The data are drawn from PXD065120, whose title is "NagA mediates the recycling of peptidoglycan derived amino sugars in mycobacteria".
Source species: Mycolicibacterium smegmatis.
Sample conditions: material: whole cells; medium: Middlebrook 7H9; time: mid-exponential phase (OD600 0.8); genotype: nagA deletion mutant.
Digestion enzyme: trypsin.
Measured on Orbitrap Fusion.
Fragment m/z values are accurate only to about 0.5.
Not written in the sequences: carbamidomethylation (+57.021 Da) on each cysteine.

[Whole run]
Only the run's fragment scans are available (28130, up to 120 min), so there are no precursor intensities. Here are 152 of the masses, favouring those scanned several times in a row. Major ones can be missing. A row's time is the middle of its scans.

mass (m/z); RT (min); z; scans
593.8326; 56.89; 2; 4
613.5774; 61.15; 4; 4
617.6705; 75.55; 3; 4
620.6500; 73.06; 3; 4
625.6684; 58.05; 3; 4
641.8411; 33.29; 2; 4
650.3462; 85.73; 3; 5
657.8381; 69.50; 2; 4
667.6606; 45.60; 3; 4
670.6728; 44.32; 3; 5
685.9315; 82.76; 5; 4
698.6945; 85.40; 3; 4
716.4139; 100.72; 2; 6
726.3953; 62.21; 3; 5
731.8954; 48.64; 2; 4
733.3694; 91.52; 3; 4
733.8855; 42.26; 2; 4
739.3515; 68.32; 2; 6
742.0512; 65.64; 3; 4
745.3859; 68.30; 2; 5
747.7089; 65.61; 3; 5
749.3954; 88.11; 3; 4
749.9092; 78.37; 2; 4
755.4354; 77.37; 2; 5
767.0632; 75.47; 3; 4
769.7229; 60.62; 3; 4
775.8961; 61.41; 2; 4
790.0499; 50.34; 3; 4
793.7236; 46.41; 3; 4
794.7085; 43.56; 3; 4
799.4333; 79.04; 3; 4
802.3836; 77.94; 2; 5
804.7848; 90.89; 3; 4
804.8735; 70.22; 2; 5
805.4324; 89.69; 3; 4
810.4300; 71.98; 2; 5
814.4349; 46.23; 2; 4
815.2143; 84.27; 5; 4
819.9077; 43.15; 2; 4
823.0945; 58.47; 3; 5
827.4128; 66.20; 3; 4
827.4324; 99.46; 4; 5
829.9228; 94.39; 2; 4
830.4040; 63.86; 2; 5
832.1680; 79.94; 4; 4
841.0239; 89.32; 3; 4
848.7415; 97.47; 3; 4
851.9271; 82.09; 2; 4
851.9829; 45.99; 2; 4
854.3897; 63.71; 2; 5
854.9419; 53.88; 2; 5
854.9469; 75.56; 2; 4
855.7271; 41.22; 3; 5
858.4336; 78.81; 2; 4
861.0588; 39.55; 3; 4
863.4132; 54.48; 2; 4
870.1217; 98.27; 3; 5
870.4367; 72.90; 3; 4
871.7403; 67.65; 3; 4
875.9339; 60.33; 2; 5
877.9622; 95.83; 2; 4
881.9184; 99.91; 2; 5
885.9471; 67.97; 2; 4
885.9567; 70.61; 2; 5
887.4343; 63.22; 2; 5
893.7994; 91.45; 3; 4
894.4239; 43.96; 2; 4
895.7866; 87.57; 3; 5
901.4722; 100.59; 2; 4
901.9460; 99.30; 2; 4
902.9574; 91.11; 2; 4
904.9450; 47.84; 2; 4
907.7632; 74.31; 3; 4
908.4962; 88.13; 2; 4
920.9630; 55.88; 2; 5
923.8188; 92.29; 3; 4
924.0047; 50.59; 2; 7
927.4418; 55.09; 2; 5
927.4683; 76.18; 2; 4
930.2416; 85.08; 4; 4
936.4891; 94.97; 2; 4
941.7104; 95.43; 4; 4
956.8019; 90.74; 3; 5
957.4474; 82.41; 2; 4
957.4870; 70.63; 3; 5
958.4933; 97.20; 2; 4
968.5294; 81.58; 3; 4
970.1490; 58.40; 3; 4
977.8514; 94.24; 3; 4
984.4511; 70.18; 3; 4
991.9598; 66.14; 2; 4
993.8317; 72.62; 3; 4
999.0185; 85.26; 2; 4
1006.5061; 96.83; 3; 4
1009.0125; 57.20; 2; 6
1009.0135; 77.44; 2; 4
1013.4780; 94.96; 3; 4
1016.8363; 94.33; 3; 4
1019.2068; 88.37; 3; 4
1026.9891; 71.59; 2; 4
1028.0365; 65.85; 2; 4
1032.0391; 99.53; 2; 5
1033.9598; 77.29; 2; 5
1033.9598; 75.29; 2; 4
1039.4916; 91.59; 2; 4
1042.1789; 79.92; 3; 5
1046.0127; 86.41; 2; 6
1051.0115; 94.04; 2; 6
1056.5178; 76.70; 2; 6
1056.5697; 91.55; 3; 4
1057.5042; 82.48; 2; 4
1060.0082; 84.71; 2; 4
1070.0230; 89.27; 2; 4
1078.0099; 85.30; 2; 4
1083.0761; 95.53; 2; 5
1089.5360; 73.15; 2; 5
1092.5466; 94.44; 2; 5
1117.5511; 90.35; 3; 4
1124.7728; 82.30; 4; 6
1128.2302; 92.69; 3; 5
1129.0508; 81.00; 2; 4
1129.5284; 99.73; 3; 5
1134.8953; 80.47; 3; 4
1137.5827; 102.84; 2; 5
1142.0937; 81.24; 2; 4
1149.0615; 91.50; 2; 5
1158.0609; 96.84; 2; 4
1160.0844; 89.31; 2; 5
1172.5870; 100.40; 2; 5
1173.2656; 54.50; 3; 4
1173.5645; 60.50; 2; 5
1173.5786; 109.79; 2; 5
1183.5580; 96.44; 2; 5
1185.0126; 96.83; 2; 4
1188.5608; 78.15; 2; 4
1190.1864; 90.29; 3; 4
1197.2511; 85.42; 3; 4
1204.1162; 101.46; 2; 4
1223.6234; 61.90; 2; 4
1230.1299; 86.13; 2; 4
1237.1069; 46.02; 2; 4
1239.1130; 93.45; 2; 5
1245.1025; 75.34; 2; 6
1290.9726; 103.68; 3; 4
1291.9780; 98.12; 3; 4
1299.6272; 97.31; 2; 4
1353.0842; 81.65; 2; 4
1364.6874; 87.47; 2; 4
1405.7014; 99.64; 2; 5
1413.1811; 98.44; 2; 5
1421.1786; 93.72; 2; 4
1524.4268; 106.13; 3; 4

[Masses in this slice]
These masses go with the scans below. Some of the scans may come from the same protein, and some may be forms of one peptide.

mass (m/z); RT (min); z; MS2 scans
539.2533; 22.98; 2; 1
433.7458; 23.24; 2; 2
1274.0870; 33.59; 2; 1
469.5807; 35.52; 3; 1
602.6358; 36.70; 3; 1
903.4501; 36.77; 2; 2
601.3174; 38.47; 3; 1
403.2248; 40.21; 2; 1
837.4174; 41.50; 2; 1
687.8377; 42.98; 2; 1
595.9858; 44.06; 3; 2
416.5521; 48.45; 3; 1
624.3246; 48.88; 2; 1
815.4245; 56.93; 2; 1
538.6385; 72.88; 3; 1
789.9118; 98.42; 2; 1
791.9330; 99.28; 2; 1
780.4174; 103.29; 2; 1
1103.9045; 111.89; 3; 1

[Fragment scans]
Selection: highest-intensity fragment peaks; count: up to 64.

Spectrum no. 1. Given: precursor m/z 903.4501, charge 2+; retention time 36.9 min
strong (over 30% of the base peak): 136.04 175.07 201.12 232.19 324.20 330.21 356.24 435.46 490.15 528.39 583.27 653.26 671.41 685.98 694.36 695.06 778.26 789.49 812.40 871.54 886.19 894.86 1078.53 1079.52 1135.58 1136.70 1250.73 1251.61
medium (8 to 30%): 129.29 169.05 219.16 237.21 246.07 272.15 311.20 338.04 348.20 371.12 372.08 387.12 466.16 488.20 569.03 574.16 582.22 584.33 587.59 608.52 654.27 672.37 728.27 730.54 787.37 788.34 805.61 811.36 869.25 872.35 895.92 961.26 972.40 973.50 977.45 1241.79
Peptide call: EAFAHDGPAVIDVHTAR (99%)
From: Pyruvate dehydrogenase [ubiquinone] (poxB, A0QUP4)
Matched peaks: y1 = 175.07, b2 = 201.12, y2 = 246.07, b3 = 348.20, y4-H2O = 466.16, y5 = 583.27, y5 isotope = 584.33, b6-H2O = 653.26, y13++ = 694.36, b7 = 728.27, y7 = 811.36, b10-H2O = 977.45, y10 = 1078.53, y11 = 1135.58, y12 = 1250.73, y12 isotope = 1251.61

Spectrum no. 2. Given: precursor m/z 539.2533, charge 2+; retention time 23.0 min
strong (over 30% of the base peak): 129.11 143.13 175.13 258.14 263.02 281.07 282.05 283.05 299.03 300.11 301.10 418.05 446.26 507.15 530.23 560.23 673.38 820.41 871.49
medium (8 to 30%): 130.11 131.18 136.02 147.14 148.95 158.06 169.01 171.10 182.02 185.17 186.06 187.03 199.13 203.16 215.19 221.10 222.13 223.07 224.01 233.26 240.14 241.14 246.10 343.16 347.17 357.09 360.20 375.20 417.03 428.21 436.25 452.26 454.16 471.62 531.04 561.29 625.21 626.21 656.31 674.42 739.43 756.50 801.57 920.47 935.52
Peptide call: AADM[Oxidation]LNAAER (99%)
From: Pyruvate dehydrogenase [ubiquinone] (poxB, A0QUP4)
Matched peaks: b2 = 143.13, y1-NH3 = 158.06, y1 = 175.13, b3-H2O = 240.14, b3 = 258.14, y3 = 375.20, y4-H2O = 428.21, y4 = 446.26, prec-H2O++ = 530.23, y5 = 560.23, y5 isotope = 561.29, y6-NH3 = 656.31, y6 = 673.38, y6 isotope = 674.42, y7 = 820.41, y8 = 935.52

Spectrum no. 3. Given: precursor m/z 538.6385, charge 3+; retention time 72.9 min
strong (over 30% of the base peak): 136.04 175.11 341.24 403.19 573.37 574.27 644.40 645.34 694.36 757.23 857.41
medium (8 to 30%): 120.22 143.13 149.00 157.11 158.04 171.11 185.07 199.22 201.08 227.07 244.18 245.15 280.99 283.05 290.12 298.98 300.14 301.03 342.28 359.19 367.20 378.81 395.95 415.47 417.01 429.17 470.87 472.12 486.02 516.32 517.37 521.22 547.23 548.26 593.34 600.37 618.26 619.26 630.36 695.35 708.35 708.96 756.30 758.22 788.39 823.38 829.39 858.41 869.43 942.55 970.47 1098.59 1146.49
Peptide call: TPIRPEYLAGLIDR (99%)
From: Pyruvate dehydrogenase [ubiquinone] (poxB, A0QUP4)
Matched peaks: imm(Y) = 136.04, y1-H2O = 157.11, a2 = 171.11, y1 = 175.11, b2 = 199.22, y2 = 290.12, y3 = 403.19, b7++ = 429.17, b8++ = 486.02, y4 = 516.32, b9++ = 521.22, y5 = 573.37, y5 isotope = 574.27, y6 = 644.40, y6 isotope = 645.34, b6 = 694.36, b6 isotope = 695.35, y12++ = 708.35, y13++ = 757.23, b7 = 857.41, b7 isotope = 858.41, b8 = 970.47, b10 = 1098.59, y10 = 1146.49

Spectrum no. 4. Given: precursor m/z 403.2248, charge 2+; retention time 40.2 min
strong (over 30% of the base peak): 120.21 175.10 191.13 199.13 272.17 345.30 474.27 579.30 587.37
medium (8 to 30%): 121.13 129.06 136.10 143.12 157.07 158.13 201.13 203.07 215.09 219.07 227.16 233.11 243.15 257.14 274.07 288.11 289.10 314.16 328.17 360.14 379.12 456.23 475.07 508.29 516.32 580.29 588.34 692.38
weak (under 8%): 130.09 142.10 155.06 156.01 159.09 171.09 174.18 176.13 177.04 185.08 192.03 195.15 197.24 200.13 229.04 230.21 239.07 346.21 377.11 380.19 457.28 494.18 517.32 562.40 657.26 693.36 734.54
Peptide call: ILAMAMR (99%)
From: Pyruvate dehydrogenase [ubiquinone] (poxB, A0QUP4)
Matched peaks: y1-H2O = 157.07, y1-NH3 = 158.13, y1 = 175.10, a2 = 199.13, b2 = 227.16, y2-H2O = 288.11, y2-NH3 = 289.10, y3-NH3 = 360.14, y3 = 377.11, y4 = 508.29, y5 = 579.30, y5 isotope = 580.29, y6 = 692.38, y6 isotope = 693.36

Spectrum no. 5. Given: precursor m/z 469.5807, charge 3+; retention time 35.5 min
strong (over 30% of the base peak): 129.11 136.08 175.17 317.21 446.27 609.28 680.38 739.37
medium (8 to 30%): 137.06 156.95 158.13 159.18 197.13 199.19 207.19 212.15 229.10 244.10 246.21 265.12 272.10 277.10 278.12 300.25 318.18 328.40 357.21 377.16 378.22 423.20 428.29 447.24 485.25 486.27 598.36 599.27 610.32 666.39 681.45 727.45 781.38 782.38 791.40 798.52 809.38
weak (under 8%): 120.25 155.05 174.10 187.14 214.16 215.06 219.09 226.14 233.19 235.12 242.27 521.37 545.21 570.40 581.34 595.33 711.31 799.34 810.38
Peptide call: KLDQIEAYEAAR (99%)
From: 3-isopropylmalate dehydratase small subunit (leuD, A0QUZ0)
Matched peaks: imm(Y) = 136.08, y3++ = 159.18, y1 = 175.17, a2 = 214.16, b2 = 242.27, y2 = 246.21, y3 = 317.21, b3 = 357.21, y4-H2O = 428.29, y4 = 446.27, y4 isotope = 447.24, b4 = 485.25, b4 isotope = 486.27, a5 = 570.40, b5 = 598.36, y5 = 609.28, y5 isotope = 610.32, y6 = 680.38, y6 isotope = 681.45, b6 = 727.45, y7-H2O = 791.40, b7 = 798.52, b7 isotope = 799.34, y7 = 809.38, y7 isotope = 810.38

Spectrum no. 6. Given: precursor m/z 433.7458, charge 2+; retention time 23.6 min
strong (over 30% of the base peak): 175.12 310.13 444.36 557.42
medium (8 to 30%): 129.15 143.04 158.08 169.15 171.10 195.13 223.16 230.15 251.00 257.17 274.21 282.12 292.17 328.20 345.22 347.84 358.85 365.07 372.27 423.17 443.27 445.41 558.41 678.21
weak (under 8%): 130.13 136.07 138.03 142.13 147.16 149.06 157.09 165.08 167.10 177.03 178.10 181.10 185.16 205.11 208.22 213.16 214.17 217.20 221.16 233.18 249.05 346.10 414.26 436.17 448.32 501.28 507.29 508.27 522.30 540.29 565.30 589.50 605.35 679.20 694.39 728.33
Peptide call: DGHLVAVR (99%)
From: Transcriptional regulatory protein (MSMEG_4242, A0R031)
Matched peaks: y1-H2O = 157.09, y1-NH3 = 158.08, y1 = 175.12, y2-NH3 = 257.17, y2 = 274.21, a3 = 282.12, b3-H2O = 292.17, b3 = 310.13, y3-NH3 = 328.20, y3 = 345.22, y6++ = 347.84, b4 = 423.17, y4 = 444.36, y4 isotope = 445.41, b5 = 522.30, y5 = 557.42, y5 isotope = 558.41, a6 = 565.30, y6 = 694.39

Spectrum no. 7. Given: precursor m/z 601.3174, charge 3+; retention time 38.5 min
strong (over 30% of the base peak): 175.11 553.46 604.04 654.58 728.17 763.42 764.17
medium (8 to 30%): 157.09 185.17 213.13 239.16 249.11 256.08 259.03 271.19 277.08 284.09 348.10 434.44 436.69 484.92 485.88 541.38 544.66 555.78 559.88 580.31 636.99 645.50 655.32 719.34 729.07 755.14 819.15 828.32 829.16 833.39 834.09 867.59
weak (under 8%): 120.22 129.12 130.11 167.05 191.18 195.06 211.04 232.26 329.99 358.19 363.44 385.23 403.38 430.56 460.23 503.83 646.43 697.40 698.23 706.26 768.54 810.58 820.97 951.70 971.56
Peptide call: M[Oxidation]EAFTTHTGIGVPLRR (99%)
From: 3-isopropylmalate dehydratase small subunit (leuD, A0QUZ0)
Matched peaks: y1-H2O = 157.09, y1 = 175.11, a2 = 249.11, b2-H2O = 259.03, y4++ = 271.19, b2 = 277.08, b3 = 348.10, y8++ = 434.44, y12+++ = 436.69, y9++ = 484.92, y4 = 541.38, y10++ or b10++ = 553.46, y11++ = 604.04, y12-H2O++ = 645.50, y12++ = 654.58, y13++ = 728.17, y14++ = 763.42, y7 = 810.58, y15-H2O++ = 819.15, y15++ = 828.32, y8 = 867.59

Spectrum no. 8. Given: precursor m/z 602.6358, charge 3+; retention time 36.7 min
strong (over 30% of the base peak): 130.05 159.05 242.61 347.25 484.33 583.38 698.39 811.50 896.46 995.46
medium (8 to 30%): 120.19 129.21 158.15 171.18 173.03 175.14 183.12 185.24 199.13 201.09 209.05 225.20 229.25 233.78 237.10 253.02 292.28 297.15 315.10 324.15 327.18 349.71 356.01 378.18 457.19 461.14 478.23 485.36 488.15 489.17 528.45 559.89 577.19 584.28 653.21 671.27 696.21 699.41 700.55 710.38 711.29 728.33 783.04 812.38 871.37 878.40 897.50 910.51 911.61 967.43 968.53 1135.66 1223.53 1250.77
The same neutral mass as scan 1, in a different charge state and at about the same time. Recurring here: scan 1's b2, b7, y1, y5, y7, y11 and y12.
Peptide call: EAFAHDGPAVIDVHTAR (99%)
From: Pyruvate dehydrogenase [ubiquinone] (poxB, A0QUP4)
Matched peaks: imm(F) = 120.19, y1-NH3 = 158.15, y1 = 175.14, b2-H2O = 183.12, b2 = 201.09, y4++ = 242.61, y5++ = 292.28, y3 = 347.25, y6++ = 349.71, y4 = 484.33, y4 isotope = 485.36, y5 = 583.38, y5 isotope = 584.28, b6 = 671.27, y6 = 698.39, y6 isotope = 699.41, b7-H2O = 710.38, b7-H2O isotope = 711.29, b7 = 728.33, y7 = 811.50, y7 isotope = 812.38, b9-H2O = 878.40, b9 = 896.46, b9 isotope = 897.50, y8 = 910.51, y8 isotope = 911.61, b10 = 995.46, y11 = 1135.66, b12 = 1223.53, y12 = 1250.77

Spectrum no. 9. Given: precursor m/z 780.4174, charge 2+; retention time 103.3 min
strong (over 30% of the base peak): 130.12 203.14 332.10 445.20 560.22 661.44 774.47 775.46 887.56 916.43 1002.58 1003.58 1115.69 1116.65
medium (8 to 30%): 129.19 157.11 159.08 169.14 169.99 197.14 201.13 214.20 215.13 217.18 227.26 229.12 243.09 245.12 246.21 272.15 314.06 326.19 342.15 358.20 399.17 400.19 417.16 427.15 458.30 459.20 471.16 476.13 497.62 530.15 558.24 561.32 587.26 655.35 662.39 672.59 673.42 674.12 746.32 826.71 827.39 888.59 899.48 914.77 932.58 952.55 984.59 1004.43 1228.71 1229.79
Peptide call: SDELLDLITTNVAR (99%)
From: Pyruvate dehydrogenase [ubiquinone] (poxB, A0QUP4)
Matched peaks: y1-H2O = 157.11, b2 = 203.14, y2-NH3 = 229.12, y2 = 246.21, b3-H2O = 314.06, b3 = 332.10, a4 = 417.16, b4-H2O = 427.15, b4 = 445.20, y4 = 459.20, b5 = 558.24, y5 = 560.22, y5 isotope = 561.32, b6-H2O = 655.35, y6 = 661.44, y6 isotope = 662.39, b6 = 673.42, y7 = 774.47, y7 isotope = 775.46, y8 = 887.56, y8 isotope = 888.59, b8 = 899.48, y9-H2O = 984.59, y9 = 1002.58, y9 isotope = 1003.58, y10 = 1115.69, y10 isotope = 1116.65, y11 = 1228.71

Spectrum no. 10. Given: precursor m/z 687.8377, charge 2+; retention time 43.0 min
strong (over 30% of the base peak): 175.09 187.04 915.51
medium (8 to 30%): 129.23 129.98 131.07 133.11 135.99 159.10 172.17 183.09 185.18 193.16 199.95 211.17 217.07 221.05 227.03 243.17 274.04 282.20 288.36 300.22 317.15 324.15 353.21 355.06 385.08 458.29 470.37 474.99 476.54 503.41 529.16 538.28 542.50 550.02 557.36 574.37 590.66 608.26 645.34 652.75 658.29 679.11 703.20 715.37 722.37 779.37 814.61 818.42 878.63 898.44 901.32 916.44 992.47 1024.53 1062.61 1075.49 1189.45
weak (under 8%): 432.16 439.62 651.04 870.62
Peptide call: SVLCPDEASLQR (99%)
From: Pyruvate dehydrogenase [ubiquinone] (poxB, A0QUP4)
Matched peaks: a2 = 159.10, y1 = 175.09, b2 = 187.04, b3-H2O = 282.20, b3 = 300.22, a4 = 432.16, y8++ = 458.29, y4 = 503.41, y9++ = 538.28, b5 = 557.36, y5 = 574.37, prec-H2O++ = 679.11, y7 = 818.42, y8-NH3 = 898.44, y8 = 915.51, y8 isotope = 916.44, y9 = 1075.49

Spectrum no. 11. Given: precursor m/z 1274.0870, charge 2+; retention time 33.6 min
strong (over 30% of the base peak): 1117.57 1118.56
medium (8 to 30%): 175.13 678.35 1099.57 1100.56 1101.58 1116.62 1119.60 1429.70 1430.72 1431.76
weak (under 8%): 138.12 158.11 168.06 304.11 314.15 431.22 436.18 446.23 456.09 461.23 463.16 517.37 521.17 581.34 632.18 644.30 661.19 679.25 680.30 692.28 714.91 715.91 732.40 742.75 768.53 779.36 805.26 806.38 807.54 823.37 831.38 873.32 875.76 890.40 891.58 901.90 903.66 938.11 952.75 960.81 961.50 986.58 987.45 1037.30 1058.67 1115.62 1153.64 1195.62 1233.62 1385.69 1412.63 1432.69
Peptide call: YSPEEM[Oxidation]LPGPQLASDDDLQQAAR (45%)
From: Glucose-methanol-choline oxidoreductase:FAD dependentoxidoreductase:GMC oxidoreductase (MSMEI_3295, I7FM11), if the peptide is right
Matched peaks: y1 = 175.13, b10-H2O = 1099.57, y10-H2O or y20++ = 1100.56, b10 = 1117.57, y10 = 1118.56, y10 isotope = 1119.60, b13 = 1429.70, y13 = 1430.72, y13 isotope = 1431.76

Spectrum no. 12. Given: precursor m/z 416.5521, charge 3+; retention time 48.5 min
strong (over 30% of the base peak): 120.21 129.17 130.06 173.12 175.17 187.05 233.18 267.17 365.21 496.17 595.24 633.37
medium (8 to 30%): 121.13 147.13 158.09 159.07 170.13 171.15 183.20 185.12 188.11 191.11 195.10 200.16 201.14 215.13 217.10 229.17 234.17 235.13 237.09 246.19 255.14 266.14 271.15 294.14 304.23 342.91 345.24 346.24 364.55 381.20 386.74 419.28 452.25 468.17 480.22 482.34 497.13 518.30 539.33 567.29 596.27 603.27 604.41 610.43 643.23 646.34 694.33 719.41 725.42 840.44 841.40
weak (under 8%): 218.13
Peptide call: IFFDDAGHVVK (99%)
From: Transcriptional regulatory protein (MSMEG_4242, A0R031)
Matched peaks: imm(F) = 120.21, y1-H2O = 129.17, y1 = 147.13, y3++ = 173.12, y2-NH3 = 229.17, a2 = 233.18, y2 = 246.19, y3 = 345.24, b8++ = 452.25, y4 = 482.34, y5 = 539.33, y6 = 610.43, y7 = 725.42, y8 = 840.44, y8 isotope = 841.40

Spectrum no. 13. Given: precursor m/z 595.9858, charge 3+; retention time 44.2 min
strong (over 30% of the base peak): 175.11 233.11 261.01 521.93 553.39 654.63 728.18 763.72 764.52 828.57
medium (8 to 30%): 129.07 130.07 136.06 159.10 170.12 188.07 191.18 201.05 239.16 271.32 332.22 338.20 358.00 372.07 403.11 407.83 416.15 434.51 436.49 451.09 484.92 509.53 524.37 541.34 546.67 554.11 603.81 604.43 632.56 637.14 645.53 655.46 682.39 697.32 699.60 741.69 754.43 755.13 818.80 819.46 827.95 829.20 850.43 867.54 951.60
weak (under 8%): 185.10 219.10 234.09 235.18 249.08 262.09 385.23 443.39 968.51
Against scan 7, the neutral mass is about 15.99 Da lighter. Shared peaks include scan 7's y8, y8++, y9++, y11++, y12++, y13++, y14++ and y15++. Moved by the same mass: scan 7's b2 to 261.01, b3 to 332.22.
Peptide call: MEAFTTHTGIGVPLRR (99%)
From: 3-isopropylmalate dehydratase small subunit (leuD, A0QUZ0)
Matched peaks: y1 = 175.11, a2 = 233.11, b2 = 261.01, y4++ = 271.32, b3 = 332.22, y11+++ = 403.11, y8++ = 434.51, y9++ = 484.92, y14+++ = 509.53, y4-NH3 = 524.37, y4 = 541.34, y10++ = 553.39, y11++ = 603.81, y12++ = 654.63, y6 = 697.32, y13++ = 728.18, y14++ = 763.72, y15++ = 827.95, y8 = 867.54, y9 = 968.51

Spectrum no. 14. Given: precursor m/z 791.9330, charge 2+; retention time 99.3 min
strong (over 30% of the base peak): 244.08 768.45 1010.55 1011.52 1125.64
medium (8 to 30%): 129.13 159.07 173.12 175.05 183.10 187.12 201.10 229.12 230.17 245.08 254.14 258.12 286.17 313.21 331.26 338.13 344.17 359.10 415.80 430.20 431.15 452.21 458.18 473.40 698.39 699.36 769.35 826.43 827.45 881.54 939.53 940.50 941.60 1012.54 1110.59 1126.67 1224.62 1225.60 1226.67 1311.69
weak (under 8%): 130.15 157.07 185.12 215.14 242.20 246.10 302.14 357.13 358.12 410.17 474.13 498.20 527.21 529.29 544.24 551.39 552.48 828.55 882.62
Peptide call: VTAWDELPAAVALAR (99%)
From: D-alanine--D-alanine ligase (ddl, A0QUZ7)
Matched peaks: y1-H2O = 157.07, imm(W) = 159.07, a2 = 173.12, y1 = 175.05, b2-H2O = 183.10, b2 = 201.10, y2-NH3 = 229.12, a3 = 244.08, y2 = 246.10, b3-H2O = 254.14, y3 = 359.10, y4 = 430.20, b4 = 458.18, y5 = 529.29, y8 = 768.45, y8 isotope = 769.35, y9 = 881.54, y9 isotope = 882.62, y10 = 1010.55, y11 = 1125.64, y11 isotope = 1126.67, b12 = 1224.62, y12 = 1311.69

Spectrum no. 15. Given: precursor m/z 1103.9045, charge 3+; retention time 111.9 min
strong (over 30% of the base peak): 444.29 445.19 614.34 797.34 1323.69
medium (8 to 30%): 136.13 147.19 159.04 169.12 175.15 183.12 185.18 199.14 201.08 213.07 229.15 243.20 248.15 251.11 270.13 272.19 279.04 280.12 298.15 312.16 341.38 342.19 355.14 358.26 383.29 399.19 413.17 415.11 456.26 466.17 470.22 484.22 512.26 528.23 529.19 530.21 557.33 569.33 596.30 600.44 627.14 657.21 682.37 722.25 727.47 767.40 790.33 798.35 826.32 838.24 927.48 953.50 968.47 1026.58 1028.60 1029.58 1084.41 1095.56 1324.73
Peptide call: SSIPAADDVLDPDEAVYDLPTVADILGIPVTK (90%)
From: Transcriptional regulatory protein (MSMEG_4242, A0R031)
Matched peaks: imm(Y) = 136.13, y1 = 147.19, b2 = 175.15, y2 = 248.15, b3-H2O = 270.13, y4 = 444.29, y4 isotope = 445.19, b5 = 456.26, y5 = 557.33, y6 = 614.34, y7 = 727.47, y10 = 1026.58, y13 = 1323.69, y13 isotope = 1324.73

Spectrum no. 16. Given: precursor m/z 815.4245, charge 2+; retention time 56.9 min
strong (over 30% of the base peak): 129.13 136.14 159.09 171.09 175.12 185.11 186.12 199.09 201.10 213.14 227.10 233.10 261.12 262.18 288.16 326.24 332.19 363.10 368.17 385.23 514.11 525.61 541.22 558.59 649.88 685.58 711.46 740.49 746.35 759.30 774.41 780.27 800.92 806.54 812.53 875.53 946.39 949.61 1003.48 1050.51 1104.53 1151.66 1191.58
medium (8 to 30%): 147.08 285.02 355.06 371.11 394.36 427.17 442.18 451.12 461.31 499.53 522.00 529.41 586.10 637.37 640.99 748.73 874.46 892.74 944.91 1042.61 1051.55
Against scan 13, the neutral mass is about 156.10 Da lighter. Recurring here: scan 13's b2, b3 and y1. Moved by the same mass, divided by the ion's charge: scan 13's y4 to 385.23 (y3 here), y6 to 541.22 (y5 here), y8 to 711.46 (y7 here), y9 to 812.53 (y8 here), y13++ to 649.88 (y12++ here).
Peptide call: MEAFTTHTGIGVPLR (99%)
From: 3-isopropylmalate dehydratase small subunit (leuD, A0QUZ0)
Matched peaks: y1 = 175.12, a2 = 233.10, b2 = 261.12, y2 = 288.16, b3 = 332.19, y3 = 385.23, a4 = 451.12, b4-H2O = 461.31, y5 = 541.22, y6-NH3 = 637.37, y12-H2O++ = 640.99, y12++ = 649.88, y13++ = 685.58, y7 = 711.46, prec-H2O++ = 806.54, y8 = 812.53, y9 = 949.61, y10 = 1050.51, y10 isotope = 1051.55, y11 = 1151.66

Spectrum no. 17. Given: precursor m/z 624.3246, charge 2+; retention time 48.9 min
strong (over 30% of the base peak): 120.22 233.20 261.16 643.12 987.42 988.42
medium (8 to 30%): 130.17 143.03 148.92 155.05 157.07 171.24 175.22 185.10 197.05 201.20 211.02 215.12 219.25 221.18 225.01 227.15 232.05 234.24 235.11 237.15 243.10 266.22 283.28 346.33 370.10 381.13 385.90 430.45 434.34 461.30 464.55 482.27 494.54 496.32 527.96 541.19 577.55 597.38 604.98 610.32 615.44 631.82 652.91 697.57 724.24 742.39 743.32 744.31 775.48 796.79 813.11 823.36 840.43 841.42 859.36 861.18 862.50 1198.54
The same neutral mass as scan 12, in a different charge state and at about the same time. Shared peaks include scan 12's y4, y6 and y8.
Peptide call: IFFDDAGHVVK (90%)
From: Transcriptional regulatory protein (MSMEG_4242, A0R031)
Matched peaks: imm(F) = 120.22, a2 = 233.20, b2-H2O = 243.10, b2 = 261.16, y4 = 482.27, y6 = 610.32, prec-H2O++ = 615.44, y8-NH3 = 823.36, y8 = 840.43, y9 = 987.42

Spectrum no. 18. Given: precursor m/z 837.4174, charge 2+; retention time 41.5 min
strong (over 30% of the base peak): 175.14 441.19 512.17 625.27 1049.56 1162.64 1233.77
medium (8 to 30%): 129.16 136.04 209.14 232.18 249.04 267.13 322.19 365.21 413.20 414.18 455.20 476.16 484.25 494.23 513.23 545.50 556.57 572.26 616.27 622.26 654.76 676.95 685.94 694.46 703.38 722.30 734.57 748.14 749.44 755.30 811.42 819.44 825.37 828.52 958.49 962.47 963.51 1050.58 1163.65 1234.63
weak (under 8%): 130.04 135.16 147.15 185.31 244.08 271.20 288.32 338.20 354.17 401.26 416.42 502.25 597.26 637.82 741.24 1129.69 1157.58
Peptide call: SSEHAISCVSAGSILR (99%)
From: D-alanine--D-alanine ligase (ddl, A0QUZ7)
Matched peaks: a2 = 147.15, y1 = 175.14, y2-NH3 = 271.20, y2 = 288.32, y3 = 401.26, a4 = 413.20, b4 = 441.19, a5 = 484.25, b5-H2O = 494.23, b5 = 512.17, b5 isotope = 513.23, a6 = 597.26, y6 = 616.27, b6 = 625.27, y13++ = 685.94, y7 = 703.38, prec-H2O++ = 828.52, y9 = 962.47, y9 isotope = 963.51, y10 = 1049.56, y10 isotope = 1050.58, b11 = 1129.69, y11 = 1162.64, y11 isotope = 1163.65, y12 = 1233.77, y12 isotope = 1234.63

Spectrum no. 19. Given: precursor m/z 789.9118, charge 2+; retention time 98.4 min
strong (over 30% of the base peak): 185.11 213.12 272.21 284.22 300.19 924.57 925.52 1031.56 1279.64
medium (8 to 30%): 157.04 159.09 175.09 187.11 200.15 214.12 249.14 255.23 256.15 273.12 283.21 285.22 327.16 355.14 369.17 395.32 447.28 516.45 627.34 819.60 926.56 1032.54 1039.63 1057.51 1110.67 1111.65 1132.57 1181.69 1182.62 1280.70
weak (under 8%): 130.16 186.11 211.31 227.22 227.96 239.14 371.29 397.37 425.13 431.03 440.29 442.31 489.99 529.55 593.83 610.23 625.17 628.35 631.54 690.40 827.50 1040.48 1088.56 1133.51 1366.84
Peptide call: WLFTPDESLTITR (99%)
From: Transcriptional regulatory protein (MSMEG_4242, A0R031)
Matched peaks: y1-H2O = 157.04, y1 = 175.09, a2 = 272.21, b2 = 300.19, y3-H2O = 371.29, b3 = 447.28, y9++ = 516.45, b5-H2O = 627.34, y6 = 690.40, y7 = 819.60, y9 = 1031.56, y9 isotope = 1032.54, y10 = 1132.57, y10 isotope = 1133.51, y11 = 1279.64, y11 isotope = 1280.70

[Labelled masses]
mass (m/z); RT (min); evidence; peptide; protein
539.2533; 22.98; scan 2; AADM[Oxidation]LNAAER; poxB
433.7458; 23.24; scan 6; DGHLVAVR; Transcriptional regulatory protein (A0R031)
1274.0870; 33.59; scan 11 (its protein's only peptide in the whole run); YSPEEM[Oxidation]LPGPQLASDDDLQQAAR (only a guess); Glucose-methanol-choline oxidoreductase:FAD dependentoxidoreductase:GMC oxidoreductase (I7FM11), if the peptide is right (rests on one peptide)
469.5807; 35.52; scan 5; KLDQIEAYEAAR; leuD
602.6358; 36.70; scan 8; EAFAHDGPAVIDVHTAR; poxB
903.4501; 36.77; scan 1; EAFAHDGPAVIDVHTAR; poxB
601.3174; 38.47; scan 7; M[Oxidation]EAFTTHTGIGVPLRR; leuD
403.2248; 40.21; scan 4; ILAMAMR; poxB
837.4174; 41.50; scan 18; SSEHAISCVSAGSILR; ddl
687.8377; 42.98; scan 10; SVLCPDEASLQR; poxB
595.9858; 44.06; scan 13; MEAFTTHTGIGVPLRR; leuD
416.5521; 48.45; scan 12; IFFDDAGHVVK; Transcriptional regulatory protein (A0R031)
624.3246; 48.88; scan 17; IFFDDAGHVVK; Transcriptional regulatory protein (A0R031)
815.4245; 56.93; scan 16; MEAFTTHTGIGVPLR; leuD
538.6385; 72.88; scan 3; TPIRPEYLAGLIDR; poxB
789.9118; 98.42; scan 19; WLFTPDESLTITR; Transcriptional regulatory protein (A0R031)
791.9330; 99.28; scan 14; VTAWDELPAAVALAR; ddl
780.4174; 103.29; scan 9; SDELLDLITTNVAR; poxB
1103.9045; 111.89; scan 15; SSIPAADDVLDPDEAVYDLPTVADILGIPVTK; Transcriptional regulatory protein (A0R031)

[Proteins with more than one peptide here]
- Scans 1, 2, 3, 4, 8, 9 and 10: 6 peptides of Pyruvate dehydrogenase [ubiquinone] (poxB, A0QUP4). These scans cover residues 139-145, 180-201, 355-368, 513-529 and 559-572 of its 576 residues.
- Scans 5, 7, 13 and 16: 3 peptides of 3-isopropylmalate dehydratase small subunit (leuD, A0QUZ0). These scans cover residues 1-16 and 176-187 of its 197 residues.
- Scans 6, 12, 15, 17 and 19: 4 peptides of Transcriptional regulatory protein (MSMEG_4242, A0R031). These scans cover residues 2-33, 40-47, 57-67 and 89-101 of its 134 residues.
- Scans 14 and 18: 2 peptides of D-alanine--D-alanine ligase (ddl, A0QUZ7). These scans cover residues 21-36 and 207-221 of its 373 residues.